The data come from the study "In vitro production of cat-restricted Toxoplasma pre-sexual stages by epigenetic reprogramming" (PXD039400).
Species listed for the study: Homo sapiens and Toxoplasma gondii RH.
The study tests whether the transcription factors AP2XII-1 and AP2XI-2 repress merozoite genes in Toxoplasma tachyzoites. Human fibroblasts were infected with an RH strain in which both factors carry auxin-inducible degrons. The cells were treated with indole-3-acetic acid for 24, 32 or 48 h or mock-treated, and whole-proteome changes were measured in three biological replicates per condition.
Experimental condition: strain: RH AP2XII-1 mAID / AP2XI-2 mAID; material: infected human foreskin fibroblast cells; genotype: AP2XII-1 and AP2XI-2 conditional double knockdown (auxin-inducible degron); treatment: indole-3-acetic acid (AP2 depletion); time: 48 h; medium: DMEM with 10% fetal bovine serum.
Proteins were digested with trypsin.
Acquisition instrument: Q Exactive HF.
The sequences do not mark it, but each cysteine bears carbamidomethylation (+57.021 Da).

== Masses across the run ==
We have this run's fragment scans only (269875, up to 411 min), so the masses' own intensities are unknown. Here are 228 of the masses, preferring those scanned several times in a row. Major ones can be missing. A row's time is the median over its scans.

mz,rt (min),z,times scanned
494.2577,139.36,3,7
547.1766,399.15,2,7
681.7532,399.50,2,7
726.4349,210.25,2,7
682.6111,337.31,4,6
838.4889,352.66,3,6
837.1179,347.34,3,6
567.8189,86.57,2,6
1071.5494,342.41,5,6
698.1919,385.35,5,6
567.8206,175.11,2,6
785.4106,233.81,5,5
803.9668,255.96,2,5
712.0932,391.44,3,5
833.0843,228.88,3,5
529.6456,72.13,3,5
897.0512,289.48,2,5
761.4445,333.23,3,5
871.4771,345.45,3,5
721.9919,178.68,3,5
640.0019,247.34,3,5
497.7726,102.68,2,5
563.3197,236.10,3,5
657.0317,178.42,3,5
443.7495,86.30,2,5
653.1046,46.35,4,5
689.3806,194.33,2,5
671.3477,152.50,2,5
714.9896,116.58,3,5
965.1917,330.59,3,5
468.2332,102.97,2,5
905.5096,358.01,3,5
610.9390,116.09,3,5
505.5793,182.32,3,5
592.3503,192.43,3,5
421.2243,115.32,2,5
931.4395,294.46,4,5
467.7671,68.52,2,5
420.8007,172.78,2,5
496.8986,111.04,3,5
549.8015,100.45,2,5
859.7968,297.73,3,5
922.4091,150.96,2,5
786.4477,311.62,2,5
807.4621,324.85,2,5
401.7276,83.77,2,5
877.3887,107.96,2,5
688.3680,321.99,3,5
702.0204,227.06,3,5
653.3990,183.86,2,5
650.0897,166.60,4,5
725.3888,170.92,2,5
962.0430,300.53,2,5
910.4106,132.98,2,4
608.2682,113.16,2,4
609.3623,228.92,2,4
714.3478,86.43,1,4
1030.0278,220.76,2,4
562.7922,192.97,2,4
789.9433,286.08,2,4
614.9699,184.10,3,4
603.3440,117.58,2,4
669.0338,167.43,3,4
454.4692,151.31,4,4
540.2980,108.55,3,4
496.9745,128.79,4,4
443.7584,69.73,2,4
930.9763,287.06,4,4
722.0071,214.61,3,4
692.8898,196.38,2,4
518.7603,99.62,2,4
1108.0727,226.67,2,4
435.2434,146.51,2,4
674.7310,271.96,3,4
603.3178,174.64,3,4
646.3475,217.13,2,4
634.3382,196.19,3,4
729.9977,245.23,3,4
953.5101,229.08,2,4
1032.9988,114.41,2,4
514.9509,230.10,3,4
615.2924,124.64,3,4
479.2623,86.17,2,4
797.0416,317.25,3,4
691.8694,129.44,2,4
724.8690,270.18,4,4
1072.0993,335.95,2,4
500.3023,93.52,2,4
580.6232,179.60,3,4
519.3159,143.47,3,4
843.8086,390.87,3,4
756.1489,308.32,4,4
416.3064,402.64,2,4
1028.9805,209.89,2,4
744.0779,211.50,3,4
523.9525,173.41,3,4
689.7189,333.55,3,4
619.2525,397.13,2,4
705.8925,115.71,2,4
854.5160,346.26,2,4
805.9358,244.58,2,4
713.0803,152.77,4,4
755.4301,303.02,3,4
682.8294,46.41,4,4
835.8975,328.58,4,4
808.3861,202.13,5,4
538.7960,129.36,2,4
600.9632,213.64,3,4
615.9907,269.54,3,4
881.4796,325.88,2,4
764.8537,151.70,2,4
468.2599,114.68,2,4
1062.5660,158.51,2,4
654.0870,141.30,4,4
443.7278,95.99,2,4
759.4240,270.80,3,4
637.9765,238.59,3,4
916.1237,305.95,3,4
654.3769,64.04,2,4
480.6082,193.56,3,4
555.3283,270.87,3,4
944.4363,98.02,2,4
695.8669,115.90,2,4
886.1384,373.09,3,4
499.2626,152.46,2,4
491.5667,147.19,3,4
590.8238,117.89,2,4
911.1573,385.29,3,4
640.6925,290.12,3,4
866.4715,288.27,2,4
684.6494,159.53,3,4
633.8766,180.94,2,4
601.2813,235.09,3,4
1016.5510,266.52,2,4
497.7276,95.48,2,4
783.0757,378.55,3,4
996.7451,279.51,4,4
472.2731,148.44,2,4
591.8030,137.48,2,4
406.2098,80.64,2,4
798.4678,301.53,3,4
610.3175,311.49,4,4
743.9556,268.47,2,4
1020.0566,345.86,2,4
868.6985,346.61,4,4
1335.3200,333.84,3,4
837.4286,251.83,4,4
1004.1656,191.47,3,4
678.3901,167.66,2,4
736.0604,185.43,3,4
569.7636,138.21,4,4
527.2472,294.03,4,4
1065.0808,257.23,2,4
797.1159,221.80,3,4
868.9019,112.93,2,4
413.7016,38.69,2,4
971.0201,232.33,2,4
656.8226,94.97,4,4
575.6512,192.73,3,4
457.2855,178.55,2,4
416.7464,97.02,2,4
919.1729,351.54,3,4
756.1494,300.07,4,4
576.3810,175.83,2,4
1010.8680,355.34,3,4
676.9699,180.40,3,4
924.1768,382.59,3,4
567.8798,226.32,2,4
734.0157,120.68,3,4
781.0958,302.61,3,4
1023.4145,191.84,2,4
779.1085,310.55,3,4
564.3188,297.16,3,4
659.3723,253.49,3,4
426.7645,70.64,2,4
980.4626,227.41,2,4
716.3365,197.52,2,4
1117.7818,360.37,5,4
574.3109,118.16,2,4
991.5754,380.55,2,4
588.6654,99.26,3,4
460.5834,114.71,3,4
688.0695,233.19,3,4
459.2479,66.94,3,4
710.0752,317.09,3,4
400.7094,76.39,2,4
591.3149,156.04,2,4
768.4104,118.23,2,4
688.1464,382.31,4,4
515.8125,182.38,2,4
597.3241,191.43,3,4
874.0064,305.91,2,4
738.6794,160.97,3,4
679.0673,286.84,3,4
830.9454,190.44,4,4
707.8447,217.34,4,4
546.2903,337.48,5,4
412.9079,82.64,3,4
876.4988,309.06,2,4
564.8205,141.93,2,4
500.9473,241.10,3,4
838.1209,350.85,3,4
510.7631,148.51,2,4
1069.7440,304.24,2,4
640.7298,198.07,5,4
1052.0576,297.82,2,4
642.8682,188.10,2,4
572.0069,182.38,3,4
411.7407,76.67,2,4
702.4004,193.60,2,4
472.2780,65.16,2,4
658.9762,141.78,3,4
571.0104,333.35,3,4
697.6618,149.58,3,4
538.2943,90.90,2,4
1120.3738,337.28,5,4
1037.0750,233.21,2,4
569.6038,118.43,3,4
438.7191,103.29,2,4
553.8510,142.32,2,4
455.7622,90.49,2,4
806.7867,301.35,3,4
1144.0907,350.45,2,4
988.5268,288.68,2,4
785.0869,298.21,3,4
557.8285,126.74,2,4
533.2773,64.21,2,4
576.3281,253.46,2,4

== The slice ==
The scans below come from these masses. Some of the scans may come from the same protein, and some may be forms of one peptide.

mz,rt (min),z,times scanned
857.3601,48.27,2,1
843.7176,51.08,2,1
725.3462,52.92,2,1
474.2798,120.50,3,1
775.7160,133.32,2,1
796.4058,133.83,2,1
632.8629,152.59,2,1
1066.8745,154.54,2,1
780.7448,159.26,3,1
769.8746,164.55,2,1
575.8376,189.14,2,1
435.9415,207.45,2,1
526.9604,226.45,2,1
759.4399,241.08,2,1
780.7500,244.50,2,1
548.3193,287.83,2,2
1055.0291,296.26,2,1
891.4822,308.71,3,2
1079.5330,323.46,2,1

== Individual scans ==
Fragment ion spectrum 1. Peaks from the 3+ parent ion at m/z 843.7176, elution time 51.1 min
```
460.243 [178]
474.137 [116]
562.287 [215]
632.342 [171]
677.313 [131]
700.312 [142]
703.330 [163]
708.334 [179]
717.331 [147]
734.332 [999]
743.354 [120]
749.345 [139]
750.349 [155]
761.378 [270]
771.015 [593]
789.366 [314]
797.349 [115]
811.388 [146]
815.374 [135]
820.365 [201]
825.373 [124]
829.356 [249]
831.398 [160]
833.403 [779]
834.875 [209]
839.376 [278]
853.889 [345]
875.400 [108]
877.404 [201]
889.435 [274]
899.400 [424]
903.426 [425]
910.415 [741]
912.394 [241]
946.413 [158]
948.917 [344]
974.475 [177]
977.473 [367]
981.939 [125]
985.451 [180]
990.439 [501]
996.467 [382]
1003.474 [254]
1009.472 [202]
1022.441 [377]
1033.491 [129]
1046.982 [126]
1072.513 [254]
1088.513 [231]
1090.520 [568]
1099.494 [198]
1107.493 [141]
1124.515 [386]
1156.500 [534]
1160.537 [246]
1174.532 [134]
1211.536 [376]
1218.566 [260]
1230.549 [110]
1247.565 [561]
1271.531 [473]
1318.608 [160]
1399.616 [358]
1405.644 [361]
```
Matched peaks:
y4	460.24
y6	717.33
y8	974.48
y10	1160.54
y11	1247.57
y12	1318.61
y13	1405.64
y13^2+	703.33
y15^2+	789.37
y16^2+	853.89
y17^2+	903.43
y20^2+	1099.49
y6-NH3	700.31
y7-NH3	829.36
y11-NH3	1230.55
Best hit: TTGADNYVETASASGEKEEQPESK picked at isotope +1
Confidence: good, 90%
Close rivals: none found
From: Uncharacterized protein (BN1205_066845, V4ZF62, Toxoplasma gondii)

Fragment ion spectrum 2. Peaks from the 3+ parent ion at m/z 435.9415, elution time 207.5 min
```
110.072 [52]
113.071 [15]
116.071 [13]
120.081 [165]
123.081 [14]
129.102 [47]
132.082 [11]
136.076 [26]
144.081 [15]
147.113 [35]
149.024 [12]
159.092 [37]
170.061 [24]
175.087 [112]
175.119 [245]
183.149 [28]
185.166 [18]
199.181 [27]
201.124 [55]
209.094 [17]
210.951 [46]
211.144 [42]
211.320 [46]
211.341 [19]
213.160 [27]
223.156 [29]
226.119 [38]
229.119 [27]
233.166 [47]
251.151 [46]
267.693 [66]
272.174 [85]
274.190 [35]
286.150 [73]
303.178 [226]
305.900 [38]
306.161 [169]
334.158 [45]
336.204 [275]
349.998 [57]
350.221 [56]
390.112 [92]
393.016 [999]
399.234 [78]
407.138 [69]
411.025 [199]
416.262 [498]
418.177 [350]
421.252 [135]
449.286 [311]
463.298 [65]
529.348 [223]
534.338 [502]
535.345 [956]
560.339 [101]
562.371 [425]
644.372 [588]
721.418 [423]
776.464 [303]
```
Matched peaks:
y1	175.12
y2	303.18
y3	416.26
y4	529.35
y5	644.37
b3	336.20
b4	449.29
b5	562.37
b7	776.46
y2-NH3	286.15
y3-NH3	399.23
internal-VHL	350.22
H immonium	110.07
Best hit: VVHLLVDLLQR picked at isotope +1
Confidence: firm, 99%
Close rivals: none found
From: Uncharacterized protein (BN1205_005330, B9PPW8, Toxoplasma gondii)

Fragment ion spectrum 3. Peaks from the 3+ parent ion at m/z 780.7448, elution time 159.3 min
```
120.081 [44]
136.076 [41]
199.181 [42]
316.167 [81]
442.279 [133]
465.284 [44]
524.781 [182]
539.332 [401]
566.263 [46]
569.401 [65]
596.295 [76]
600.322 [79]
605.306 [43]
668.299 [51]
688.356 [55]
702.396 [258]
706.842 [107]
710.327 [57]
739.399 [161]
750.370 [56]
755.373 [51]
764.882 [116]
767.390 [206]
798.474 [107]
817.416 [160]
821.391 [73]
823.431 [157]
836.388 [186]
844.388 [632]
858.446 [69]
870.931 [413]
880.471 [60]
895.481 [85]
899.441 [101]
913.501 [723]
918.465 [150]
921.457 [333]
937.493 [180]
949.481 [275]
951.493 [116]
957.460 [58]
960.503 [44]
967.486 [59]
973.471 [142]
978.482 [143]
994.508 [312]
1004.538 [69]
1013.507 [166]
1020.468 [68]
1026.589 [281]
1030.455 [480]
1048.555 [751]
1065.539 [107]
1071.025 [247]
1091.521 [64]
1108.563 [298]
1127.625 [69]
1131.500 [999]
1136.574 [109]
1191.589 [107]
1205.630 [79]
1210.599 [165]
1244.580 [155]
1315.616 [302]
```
Matched peaks:
y9	755.37
y11	951.49
y19^2+	880.47
b7	668.30
b9	836.39
b10	949.48
b11	1048.56
b11^2+	524.78
Best hit: GHLESGSPALVMLPPVGGPAGPGSR
Confidence: good, 90%
Close rivals: none found
From: Uncharacterized protein (BN1205_066845, V4ZF62, Toxoplasma gondii)

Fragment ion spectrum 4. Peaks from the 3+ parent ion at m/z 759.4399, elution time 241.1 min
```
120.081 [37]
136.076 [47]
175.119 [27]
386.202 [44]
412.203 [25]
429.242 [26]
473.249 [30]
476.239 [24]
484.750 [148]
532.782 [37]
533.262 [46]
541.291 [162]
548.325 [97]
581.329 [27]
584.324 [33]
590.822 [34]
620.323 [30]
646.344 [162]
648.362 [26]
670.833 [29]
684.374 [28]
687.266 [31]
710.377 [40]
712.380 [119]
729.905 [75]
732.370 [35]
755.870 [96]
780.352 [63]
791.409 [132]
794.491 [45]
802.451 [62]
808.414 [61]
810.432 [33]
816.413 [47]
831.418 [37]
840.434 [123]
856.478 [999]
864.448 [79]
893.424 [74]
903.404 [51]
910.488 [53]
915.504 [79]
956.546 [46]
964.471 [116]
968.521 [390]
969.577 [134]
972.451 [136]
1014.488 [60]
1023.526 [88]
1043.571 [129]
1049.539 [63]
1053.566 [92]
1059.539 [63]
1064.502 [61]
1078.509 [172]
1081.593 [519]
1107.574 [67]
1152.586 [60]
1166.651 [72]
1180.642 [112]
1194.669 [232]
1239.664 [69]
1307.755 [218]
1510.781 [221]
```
Matched peaks:
y4	533.26
y5	646.34
y7	856.48
y8	969.58
b5	584.32
b6	712.38
b7	840.43
b8^2+	484.75
b9	1081.59
b9^2+	541.29
b10	1194.67
b11	1307.76
y3-H2O	386.20
b7-NH3^2+	412.20
b8-NH3^2+	476.24
b9-NH3^2+	532.78
internal-PILEQE	710.38
Best hit: LRGEQQQQLLLLPILEQEK
Confidence: firm, 99%
Close rivals: none found
From: Uncharacterized protein (TGRH88_030960, A0A7J6K959, Toxoplasma gondii)
Further peaks fit a co-eluting peptide: HLYTLDGGDIINALCFSPNR, charge 3, m/z 759.38; its peaks: y1 175.12, y4 473.25, y5 620.32, y6 780.35, y8 964.47, b9 972.45

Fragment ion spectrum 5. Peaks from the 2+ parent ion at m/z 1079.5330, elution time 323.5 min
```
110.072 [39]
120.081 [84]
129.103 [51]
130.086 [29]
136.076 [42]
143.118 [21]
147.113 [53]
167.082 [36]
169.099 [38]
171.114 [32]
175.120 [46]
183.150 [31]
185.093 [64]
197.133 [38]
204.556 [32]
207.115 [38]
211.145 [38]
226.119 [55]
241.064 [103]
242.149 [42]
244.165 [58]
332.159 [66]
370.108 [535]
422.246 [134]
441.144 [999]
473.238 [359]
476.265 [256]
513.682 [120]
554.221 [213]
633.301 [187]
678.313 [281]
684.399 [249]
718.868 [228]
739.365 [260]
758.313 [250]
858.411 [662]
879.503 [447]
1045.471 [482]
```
Matched peaks: no ion series assigned
Best hit: no peptide assigned

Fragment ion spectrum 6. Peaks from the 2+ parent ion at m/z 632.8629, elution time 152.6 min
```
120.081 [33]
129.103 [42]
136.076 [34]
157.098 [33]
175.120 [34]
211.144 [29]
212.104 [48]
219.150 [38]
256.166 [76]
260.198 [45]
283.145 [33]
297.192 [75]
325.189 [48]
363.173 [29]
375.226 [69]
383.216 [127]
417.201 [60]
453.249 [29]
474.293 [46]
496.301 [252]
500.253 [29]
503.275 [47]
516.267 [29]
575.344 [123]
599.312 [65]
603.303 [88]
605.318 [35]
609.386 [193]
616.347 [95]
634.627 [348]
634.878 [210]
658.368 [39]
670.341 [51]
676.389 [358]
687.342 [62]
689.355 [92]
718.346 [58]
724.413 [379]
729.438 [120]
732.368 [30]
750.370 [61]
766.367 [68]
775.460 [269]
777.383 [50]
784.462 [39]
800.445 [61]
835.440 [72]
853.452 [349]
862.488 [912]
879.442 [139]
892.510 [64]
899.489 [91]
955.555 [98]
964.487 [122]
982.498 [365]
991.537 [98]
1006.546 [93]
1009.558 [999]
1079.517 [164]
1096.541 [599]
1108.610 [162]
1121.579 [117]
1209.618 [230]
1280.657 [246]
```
Matched peaks:
y2	260.20
y3	375.23
y4	474.29
y5	575.34
y6	676.39
y7	775.46
y8	862.49
y9	1009.56
b2	157.10
b3	256.17
y9-H2O	991.54
a2	129.10
internal-TTVD	417.20
F immonium	120.08
Best hit: GVVFSVTTVDLK
Confidence: firm, 99%
Close rivals: none found
From: Chloride intracellular channel protein 4 (CLIC4, Q9Y696, Homo sapiens)
Further peaks fit a co-eluting peptide: GPGLQYALNEEDILHAR, charge 3, m/z 632.66; its peaks: y1 175.12, b3 212.10, b4 325.19, y3 383.22, b5 453.25, y4 496.30, y5 609.39, y6 724.41, y7 853.45, y8 982.50, y9 1096.54, y10 1209.62, y11 1280.66

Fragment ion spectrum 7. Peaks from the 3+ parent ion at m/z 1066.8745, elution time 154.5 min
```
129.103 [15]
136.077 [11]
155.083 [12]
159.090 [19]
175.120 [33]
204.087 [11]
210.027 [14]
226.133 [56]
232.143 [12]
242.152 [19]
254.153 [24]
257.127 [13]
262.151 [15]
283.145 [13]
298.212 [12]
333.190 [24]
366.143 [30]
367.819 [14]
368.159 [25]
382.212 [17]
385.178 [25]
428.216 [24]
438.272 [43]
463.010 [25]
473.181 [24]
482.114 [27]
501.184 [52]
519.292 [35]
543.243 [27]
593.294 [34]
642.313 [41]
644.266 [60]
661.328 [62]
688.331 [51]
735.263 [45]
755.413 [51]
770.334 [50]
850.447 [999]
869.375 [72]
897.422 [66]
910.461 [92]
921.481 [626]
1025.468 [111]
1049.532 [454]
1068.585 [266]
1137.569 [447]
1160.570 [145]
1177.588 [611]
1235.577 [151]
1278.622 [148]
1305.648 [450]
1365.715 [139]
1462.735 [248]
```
Matched peaks:
y1	175.12
y2	262.15
y3	333.19
y5	519.29
y8	850.45
y9	921.48
y10	1049.53
y11	1177.59
y12	1305.65
b5	438.27
b15	1462.74
b12-H2O	1160.57
internal-PG	155.08
internal-PGV	254.15
internal-QQ	257.13
internal-PQGV	382.21
Y immonium	136.08
W immonium	159.09
Best hit: IAPGVPTEGVCPQGVSWGVQQQAPAYSVASR picked at isotope +2
Confidence: good, 90%
Close rivals: none found
From: Uncharacterized protein (BN1205_066845, V4ZF62, Toxoplasma gondii)

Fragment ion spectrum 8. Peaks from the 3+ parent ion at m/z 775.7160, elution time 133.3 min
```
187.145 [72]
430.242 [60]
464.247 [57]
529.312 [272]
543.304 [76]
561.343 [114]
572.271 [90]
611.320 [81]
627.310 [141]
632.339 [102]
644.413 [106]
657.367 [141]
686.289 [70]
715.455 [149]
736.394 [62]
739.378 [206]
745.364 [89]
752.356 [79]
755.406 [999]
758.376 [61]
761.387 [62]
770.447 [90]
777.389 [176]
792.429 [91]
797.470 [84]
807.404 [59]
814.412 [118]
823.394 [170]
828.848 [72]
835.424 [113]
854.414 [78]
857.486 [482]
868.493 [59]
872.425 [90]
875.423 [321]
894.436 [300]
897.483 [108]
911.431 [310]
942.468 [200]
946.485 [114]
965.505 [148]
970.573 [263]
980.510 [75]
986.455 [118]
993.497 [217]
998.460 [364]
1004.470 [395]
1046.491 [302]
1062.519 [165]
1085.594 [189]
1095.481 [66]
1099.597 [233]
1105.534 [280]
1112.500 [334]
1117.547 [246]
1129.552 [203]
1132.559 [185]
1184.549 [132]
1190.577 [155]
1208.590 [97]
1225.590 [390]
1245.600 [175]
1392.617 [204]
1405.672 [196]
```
Matched peaks:
y5	632.34
y6	761.39
y7	875.42
y8	1004.47
y9	1117.55
y10	1245.60
b7	752.36
b8	823.39
b9	894.44
b10	993.50
b12	1208.59
b17^2+	911.43
y8-H2O	986.46
b11-H2O	1062.52
b12-H2O	1190.58
a10	965.51
Best hit: AATEELHAAVSQLENEQVETR
Confidence: firm, 99%
Close rivals: none found
From: Uncharacterized protein (TGRH88_030960, A0A7J6K959, Toxoplasma gondii)

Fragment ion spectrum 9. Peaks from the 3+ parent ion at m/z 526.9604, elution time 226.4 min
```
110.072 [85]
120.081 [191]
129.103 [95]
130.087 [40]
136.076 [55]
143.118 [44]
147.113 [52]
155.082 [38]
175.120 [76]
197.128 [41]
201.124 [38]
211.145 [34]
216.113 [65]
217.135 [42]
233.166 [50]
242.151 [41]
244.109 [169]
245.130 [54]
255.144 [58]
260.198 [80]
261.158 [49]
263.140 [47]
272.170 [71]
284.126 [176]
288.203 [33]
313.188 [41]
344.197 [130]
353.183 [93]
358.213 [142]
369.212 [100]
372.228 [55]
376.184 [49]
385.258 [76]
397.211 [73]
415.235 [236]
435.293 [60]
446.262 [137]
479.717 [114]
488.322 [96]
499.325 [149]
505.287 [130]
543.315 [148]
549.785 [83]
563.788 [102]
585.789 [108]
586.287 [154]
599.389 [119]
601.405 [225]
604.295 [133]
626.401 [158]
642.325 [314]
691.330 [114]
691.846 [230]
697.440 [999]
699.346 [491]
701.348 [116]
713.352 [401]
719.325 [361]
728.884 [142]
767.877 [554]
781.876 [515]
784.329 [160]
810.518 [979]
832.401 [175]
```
Matched peaks:
y1	147.11
y2	261.16
y3	376.18
y5	604.30
y6	719.33
y7	832.40
b5	599.39
y1-H2O	129.10
y1-NH3	130.09
y4-H2O^2+	244.11
y5-H2O	586.29
b4-NH3	435.29
F immonium	120.08
Best hit: KLPLFFIDVEDNK picked at isotope +1
Confidence: firm, 99%
Close rivals: none found
From: Uncharacterized protein (BN1205_046140, B9QFP4, Toxoplasma gondii)

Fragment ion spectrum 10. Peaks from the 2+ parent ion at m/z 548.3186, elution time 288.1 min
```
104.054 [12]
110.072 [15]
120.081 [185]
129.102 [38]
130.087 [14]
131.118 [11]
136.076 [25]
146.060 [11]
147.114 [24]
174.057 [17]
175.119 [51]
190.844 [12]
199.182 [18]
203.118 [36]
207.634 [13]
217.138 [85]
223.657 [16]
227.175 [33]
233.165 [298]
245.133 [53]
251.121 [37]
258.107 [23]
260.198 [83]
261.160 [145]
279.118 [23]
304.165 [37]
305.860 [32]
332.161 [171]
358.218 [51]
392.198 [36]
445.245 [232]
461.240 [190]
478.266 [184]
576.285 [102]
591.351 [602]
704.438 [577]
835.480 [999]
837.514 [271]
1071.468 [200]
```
Matched peaks:
y1	147.11
y2	260.20
y3	478.27
y4	591.35
y5	704.44
y6	835.48
b2	261.16
b3	392.20
y1-H2O	129.10
y1-NH3	130.09
y3-NH3	461.24
a2	233.17
internal-IL-CO	199.18
internal-MI-CO	217.14
internal-IL	227.18
internal-MI	245.13
internal-FM-CO	251.12
internal-FM	279.12
internal-LW[+31.9898]-CO	304.17
internal-LW[+31.9898]	332.16
internal-MIL	358.22
internal-ILW[+31.9898]	445.25
internal-MILW[+31.9898]	576.29
M immonium	104.05
F immonium	120.08
Best hit: LFMILW[+31.9898]LK
Confidence: good, 90%
Close rivals: none found
From: Chloride intracellular channel protein 4 (CLIC4, Q9Y696, Homo sapiens) (or a close relative)

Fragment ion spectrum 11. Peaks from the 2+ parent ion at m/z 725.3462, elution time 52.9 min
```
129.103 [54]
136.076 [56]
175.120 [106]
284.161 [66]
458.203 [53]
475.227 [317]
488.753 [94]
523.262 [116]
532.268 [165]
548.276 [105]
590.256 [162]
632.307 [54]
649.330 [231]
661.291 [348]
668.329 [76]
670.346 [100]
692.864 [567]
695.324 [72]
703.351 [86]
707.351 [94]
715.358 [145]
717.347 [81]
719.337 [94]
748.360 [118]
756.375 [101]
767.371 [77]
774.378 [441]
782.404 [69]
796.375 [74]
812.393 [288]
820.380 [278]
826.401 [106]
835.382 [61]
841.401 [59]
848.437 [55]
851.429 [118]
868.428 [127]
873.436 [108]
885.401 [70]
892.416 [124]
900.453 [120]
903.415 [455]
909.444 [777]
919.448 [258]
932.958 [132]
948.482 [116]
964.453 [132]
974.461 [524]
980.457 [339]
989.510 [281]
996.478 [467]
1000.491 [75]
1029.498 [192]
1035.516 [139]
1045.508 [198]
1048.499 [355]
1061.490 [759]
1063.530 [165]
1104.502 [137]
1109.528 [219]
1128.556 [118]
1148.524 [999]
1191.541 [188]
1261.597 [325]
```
Matched peaks:
y1	175.12
y4	475.23
y5	590.26
y6	661.29
y7	774.38
y8	903.42
y9	974.46
y10	1061.49
y11	1148.52
y12	1261.60
y4-NH3	458.20
b3-H2O	284.16
Best hit: STLSSAELADGQDR
Confidence: firm, 99%
Close rivals: none found
From: Uncharacterized protein (TGRH88_030960, A0A7J6K959, Toxoplasma gondii)

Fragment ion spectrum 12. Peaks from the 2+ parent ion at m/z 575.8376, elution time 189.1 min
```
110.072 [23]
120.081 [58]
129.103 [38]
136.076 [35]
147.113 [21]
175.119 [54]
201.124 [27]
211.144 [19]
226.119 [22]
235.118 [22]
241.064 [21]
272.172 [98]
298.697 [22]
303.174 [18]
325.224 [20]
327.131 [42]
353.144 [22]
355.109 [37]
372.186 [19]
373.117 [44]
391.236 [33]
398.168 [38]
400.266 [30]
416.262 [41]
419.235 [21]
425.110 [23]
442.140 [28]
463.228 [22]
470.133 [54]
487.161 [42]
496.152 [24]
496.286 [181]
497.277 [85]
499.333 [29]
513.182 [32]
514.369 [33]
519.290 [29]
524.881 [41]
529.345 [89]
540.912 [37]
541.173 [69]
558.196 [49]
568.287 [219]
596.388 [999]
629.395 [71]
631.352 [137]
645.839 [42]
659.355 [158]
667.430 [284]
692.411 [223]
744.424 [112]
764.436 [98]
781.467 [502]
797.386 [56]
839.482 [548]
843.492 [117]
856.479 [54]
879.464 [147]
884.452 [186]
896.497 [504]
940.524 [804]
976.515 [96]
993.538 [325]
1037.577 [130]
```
Matched peaks:
y1	175.12
y2	303.17
y3	416.26
y4	529.35
y5	692.41
y6	839.48
y7	940.52
y8	1037.58
y8^2+	519.29
b2	211.14
F immonium	120.08
Y immonium	136.08
Best hit: LPTFYLLQR
Confidence: firm, 99%
Close rivals: none found
From: Uncharacterized protein (BN1205_046140, B9QFP4, Toxoplasma gondii)
Further peaks fit a co-eluting peptide: RLPEYPQVDDLLLR, charge 3, m/z 576.32; its peaks: b4 496.29, y4 514.37, y5 629.40, b5 659.36, y6 744.42, y7 843.49

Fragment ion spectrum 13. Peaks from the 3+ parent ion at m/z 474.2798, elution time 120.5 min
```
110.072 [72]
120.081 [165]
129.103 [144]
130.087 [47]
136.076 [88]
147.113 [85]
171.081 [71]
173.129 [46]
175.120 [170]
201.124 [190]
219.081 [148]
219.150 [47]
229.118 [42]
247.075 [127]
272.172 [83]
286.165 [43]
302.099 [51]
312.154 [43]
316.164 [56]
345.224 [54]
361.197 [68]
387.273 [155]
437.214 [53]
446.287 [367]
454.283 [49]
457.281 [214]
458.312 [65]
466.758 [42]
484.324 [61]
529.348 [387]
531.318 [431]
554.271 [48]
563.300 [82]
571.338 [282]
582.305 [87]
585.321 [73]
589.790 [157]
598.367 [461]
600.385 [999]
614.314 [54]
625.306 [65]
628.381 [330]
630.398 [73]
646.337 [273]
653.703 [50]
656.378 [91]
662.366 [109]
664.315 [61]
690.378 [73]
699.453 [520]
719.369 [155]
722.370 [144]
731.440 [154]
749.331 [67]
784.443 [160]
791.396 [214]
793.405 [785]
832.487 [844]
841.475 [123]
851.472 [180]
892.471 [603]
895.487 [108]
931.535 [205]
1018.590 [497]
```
Compared with scan 6, this peptide measures about 156.11 Da heavier. Moved by the same mass: that scan's y4 to 630.40 (y5 here), y5 to 731.44 (y6 here), y6 to 832.49 (y7 here), y8 to 1018.59 (y9 here).
Matched peaks:
y1	175.12
y4	531.32
y5	630.40
y6	731.44
y7	832.49
y9	1018.59
b7	690.38
y8-H2O^2+	457.28
a2	129.10
F immonium	120.08
Best hit: GVVFSVTTVDLKR
Confidence: fair, 70%
Close rivals: none found
From: Chloride intracellular channel protein 4 (CLIC4, Q9Y696, Homo sapiens), if the peptide is right
Further peaks fit a co-eluting peptide: DMVAAIIGR, charge 2, m/z 473.26; its peaks: b2 247.08, y3 345.22, y5 529.35, y6 600.39, y7 699.45

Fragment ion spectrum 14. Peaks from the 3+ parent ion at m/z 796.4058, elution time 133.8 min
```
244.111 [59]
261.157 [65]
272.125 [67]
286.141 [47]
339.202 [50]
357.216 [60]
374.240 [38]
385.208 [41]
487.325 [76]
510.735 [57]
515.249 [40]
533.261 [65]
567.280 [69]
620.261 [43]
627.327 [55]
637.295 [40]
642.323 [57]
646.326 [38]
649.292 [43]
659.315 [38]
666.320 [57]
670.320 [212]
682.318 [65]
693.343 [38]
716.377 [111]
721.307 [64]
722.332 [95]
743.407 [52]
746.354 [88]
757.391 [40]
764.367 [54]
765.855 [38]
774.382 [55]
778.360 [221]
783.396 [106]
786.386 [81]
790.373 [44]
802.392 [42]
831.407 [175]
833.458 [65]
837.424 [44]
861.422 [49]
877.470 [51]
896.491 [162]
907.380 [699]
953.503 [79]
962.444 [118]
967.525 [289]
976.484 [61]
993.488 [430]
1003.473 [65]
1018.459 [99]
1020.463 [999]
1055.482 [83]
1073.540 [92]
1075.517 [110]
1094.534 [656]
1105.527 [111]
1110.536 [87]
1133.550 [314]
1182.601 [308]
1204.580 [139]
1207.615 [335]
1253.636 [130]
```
Matched peaks:
y4	533.26
y5	670.32
y6	783.40
y7	896.49
y8	967.53
y10	1182.60
y11	1253.64
y11^2+	627.33
b5	649.29
b7	907.38
b8	1020.46
b8^2+	510.74
b9	1133.55
b9^2+	567.28
b10	1204.58
b14^2+	802.39
y4-H2O	515.25
b11-H2O^2+	637.30
Best hit: FRSEEEELLASQALLHEQEK picked at isotope +1
Confidence: firm, 99%
Close rivals: none found
From: Uncharacterized protein (TGRH88_030960, A0A7J6K959, Toxoplasma gondii)

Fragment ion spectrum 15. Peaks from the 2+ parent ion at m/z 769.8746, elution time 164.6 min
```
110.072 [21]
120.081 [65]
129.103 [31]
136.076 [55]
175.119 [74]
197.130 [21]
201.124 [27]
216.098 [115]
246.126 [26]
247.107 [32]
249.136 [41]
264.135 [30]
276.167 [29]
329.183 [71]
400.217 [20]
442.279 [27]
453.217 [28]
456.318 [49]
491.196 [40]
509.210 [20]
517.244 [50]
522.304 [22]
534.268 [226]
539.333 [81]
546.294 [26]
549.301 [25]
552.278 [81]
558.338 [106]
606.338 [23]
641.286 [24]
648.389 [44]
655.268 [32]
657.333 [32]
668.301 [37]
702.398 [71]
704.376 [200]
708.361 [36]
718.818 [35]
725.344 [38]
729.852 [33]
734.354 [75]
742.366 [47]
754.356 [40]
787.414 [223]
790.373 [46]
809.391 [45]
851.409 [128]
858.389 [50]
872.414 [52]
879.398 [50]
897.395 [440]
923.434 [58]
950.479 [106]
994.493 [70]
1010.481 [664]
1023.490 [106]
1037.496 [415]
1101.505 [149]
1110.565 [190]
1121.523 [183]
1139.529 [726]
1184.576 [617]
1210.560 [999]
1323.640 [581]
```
Matched peaks:
y1	175.12
y2	276.17
y4	552.28
y7	897.40
y8	1010.48
y9	1139.53
y10	1210.56
y11	1323.64
b2	216.10
b3	329.18
b4	400.22
y4-H2O	534.27
b7-NH3	754.36
F immonium	120.08
Best hit: SQLAELESEFETR
Confidence: firm, 99%
Close rivals: none found
From: Uncharacterized protein (TGRH88_030960, A0A7J6K959, Toxoplasma gondii)

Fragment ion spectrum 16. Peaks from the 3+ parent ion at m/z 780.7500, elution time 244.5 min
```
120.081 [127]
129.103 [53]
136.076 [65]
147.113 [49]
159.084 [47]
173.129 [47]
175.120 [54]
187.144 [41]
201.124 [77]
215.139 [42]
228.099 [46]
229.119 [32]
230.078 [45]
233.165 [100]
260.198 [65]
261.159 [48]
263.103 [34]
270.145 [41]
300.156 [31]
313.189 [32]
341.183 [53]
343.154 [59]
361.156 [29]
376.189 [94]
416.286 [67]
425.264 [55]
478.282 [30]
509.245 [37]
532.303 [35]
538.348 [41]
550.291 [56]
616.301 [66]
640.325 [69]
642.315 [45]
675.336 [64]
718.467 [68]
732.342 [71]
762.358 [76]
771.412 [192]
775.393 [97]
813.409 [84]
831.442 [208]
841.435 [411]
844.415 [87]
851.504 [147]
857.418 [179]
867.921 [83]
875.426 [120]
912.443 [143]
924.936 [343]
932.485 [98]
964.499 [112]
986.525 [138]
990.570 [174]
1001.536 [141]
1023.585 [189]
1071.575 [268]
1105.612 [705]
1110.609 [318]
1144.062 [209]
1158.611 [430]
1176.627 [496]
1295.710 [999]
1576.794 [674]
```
Matched peaks:
y1	175.12
y3	425.26
y4	538.35
y7	851.50
y9	1023.59
y10	1110.61
y12	1295.71
b3	361.16
b7	762.36
b8	875.43
y4-NH3^2+	261.16
b8-H2O	857.42
Best hit: LCSLSNSLAVGQSTAAELILHR
Confidence: good, 90%
Close rivals: none found
From: Uncharacterized protein (BN1205_005330, B9PPW8, Toxoplasma gondii)

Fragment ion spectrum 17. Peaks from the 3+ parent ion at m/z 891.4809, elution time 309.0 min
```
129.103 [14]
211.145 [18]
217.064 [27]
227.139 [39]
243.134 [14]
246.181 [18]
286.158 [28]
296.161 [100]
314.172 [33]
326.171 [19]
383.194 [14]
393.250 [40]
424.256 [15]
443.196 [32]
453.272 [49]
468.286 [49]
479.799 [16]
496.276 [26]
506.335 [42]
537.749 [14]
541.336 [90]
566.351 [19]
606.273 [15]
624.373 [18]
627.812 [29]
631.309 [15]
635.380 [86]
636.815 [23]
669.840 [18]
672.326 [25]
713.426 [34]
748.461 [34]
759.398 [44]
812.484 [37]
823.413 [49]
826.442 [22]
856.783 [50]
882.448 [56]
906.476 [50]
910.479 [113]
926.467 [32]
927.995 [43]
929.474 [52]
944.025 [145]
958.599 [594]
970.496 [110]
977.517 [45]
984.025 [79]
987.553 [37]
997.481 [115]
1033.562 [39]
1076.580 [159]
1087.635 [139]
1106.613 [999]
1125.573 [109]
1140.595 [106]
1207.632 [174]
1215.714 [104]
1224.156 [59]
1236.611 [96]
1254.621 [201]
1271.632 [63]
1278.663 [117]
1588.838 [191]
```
Matched peaks:
y2	246.18
y3	393.25
y4	506.34
y5	635.38
y6	748.46
y8	958.60
y8^2+	479.80
y9	1087.64
y10	1215.71
y13	1588.84
y16^2+	944.03
b6	672.33
b20^2+	1140.60
y1-H2O	129.10
b12-CH4SO	1278.66
internal-EPLI	453.27
internal-KEPL	468.29
internal-PLIEL	566.35
internal-PLIELF	713.43
Best hit: [+43.0058]-ALSM[+15.9949]PLNGLKEEDKEPLIELFVK
Confidence: fair, 75%
Close rivals: none found
From: Chloride intracellular channel protein 4 (CLIC4, Q9Y696, Homo sapiens), if the peptide is right

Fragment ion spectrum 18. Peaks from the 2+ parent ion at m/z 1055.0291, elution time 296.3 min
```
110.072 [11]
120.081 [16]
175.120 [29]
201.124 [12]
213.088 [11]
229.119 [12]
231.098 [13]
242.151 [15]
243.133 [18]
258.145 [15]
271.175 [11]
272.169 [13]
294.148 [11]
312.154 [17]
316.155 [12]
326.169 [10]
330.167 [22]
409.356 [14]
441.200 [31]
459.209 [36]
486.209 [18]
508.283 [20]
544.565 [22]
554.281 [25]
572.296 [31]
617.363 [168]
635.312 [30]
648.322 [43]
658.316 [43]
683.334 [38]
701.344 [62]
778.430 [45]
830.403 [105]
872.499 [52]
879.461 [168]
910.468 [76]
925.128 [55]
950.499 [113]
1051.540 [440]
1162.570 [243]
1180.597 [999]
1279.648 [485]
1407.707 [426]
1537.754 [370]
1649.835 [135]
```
Matched peaks:
y1	175.12
y5	617.36
y7	879.46
y8	950.50
y9	1051.54
y10	1180.60
y11	1279.65
y12	1407.71
y14	1649.84
b2	229.12
b3	330.17
b4	459.21
b5	572.30
b6	701.34
y2-NH3	271.18
y10-H2O	1162.57
b3-H2O	312.15
b4-H2O	441.20
b5-H2O	554.28
b6-H2O	683.33
b8-H2O	910.47
a2	201.12
internal-TE-H2O	213.09
internal-TE	231.10
internal-EL	243.13
F immonium	120.08
Best hit: LDTELEQVETAFDSELLR picked at isotope +1
Confidence: firm, 99%
Close rivals: none found
From: Uncharacterized protein (TGRH88_030960, A0A7J6K959, Toxoplasma gondii)

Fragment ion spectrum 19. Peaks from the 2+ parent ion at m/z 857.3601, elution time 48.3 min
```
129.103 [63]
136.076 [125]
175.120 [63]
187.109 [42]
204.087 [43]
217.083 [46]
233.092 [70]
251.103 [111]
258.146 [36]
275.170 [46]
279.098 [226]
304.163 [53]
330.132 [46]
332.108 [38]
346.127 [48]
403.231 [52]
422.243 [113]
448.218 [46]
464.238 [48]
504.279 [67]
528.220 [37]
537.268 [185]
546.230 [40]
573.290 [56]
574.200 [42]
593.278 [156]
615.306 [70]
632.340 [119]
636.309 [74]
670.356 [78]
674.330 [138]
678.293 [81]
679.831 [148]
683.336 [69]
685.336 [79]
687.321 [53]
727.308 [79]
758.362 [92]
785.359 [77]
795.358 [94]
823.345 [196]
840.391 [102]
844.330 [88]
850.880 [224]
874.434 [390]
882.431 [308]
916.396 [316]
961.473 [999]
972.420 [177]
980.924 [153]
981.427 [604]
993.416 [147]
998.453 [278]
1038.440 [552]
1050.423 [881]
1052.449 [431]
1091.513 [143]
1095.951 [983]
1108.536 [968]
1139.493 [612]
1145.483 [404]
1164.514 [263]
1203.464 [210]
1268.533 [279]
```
Matched peaks:
y4	464.24
y5	593.28
y8	981.43
y9	1052.45
y10	1139.49
y11	1268.53
b2	187.11
y1-H2O	129.10
y6-H2O	674.33
Best hit: VSEEESACEVEETSK picked at isotope +1
Confidence: firm, 99%
Close rivals: none found
From: Uncharacterized protein (TGRH88_030960, A0A7J6K959, Toxoplasma gondii)

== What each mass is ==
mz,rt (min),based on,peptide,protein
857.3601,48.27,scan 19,VSEEESACEVEETSK picked at isotope +1,Uncharacterized protein (A0A7J6K959)
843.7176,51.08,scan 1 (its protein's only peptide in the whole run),TTGADNYVETASASGEKEEQPESK picked at isotope +1,Uncharacterized protein (V4ZF62) (rests on one peptide)
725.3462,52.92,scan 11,STLSSAELADGQDR,Uncharacterized protein (A0A7J6K959)
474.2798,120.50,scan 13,GVVFSVTTVDLKR (uncertain),"CLIC4, if the peptide is right"
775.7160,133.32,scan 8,AATEELHAAVSQLENEQVETR,Uncharacterized protein (A0A7J6K959)
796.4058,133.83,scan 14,FRSEEEELLASQALLHEQEK picked at isotope +1,Uncharacterized protein (A0A7J6K959)
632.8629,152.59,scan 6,GVVFSVTTVDLK,CLIC4
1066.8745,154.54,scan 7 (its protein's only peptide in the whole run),IAPGVPTEGVCPQGVSWGVQQQAPAYSVASR picked at isotope +2,Uncharacterized protein (V4ZF62) (rests on one peptide)
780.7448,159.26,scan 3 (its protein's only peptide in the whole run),GHLESGSPALVMLPPVGGPAGPGSR,Uncharacterized protein (V4ZF62) (rests on one peptide)
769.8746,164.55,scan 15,SQLAELESEFETR,Uncharacterized protein (A0A7J6K959)
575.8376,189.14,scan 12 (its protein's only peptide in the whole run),LPTFYLLQR,Uncharacterized protein (B9QFP4) (rests on one peptide)
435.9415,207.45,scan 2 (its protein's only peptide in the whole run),VVHLLVDLLQR picked at isotope +1,Uncharacterized protein (B9PPW8) (rests on one peptide)
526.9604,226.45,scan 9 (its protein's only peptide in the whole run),KLPLFFIDVEDNK picked at isotope +1,Uncharacterized protein (B9QFP4) (rests on one peptide)
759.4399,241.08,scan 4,LRGEQQQQLLLLPILEQEK,Uncharacterized protein (A0A7J6K959)
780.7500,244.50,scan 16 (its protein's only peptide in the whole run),LCSLSNSLAVGQSTAAELILHR,Uncharacterized protein (B9PPW8) (rests on one peptide)
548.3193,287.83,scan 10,LFMILW[+31.9898]LK,CLIC4 (or a close relative)
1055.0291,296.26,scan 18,LDTELEQVETAFDSELLR picked at isotope +1,Uncharacterized protein (A0A7J6K959)
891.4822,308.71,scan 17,[+43.0058]-ALSM[+15.9949]PLNGLKEEDKEPLIELFVK (uncertain),"CLIC4, if the peptide is right"
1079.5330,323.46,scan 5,unassigned,-

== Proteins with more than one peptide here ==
- Scans 1, 3 and 7: 3 peptides of Uncharacterized protein (BN1205_066845, V4ZF62, Toxoplasma gondii). These scans cover residues 645-669, 1066-1089 and 1151-1181 of its 1578 residues.
- Scans 2 and 16: 2 peptides of Uncharacterized protein (BN1205_005330, B9PPW8, Toxoplasma gondii). These scans cover residues 68-78 and 168-189 of its 358 residues.
- Scans 4, 8, 11, 14, 15, 18 and 19: 7 peptides of Uncharacterized protein (TGRH88_030960, A0A7J6K959, Toxoplasma gondii). These scans cover residues 523-540, 637-657, 665-677, 695-714, 781-794, 819-837 and 1123-1137 of its 1539 residues.
- Scans 6 and 10: 2 peptides of Chloride intracellular channel protein 4 (CLIC4, Q9Y696, Homo sapiens). These scans cover residues 41-60 of its 253 residues. 1 of the peptides could also come from a close relative. Scans 13 and 17 may belong here too.
- Scans 9 and 12: 2 peptides of Uncharacterized protein (BN1205_046140, B9QFP4, Toxoplasma gondii). These scans cover residues 180-192 and 301-309 of its 330 residues.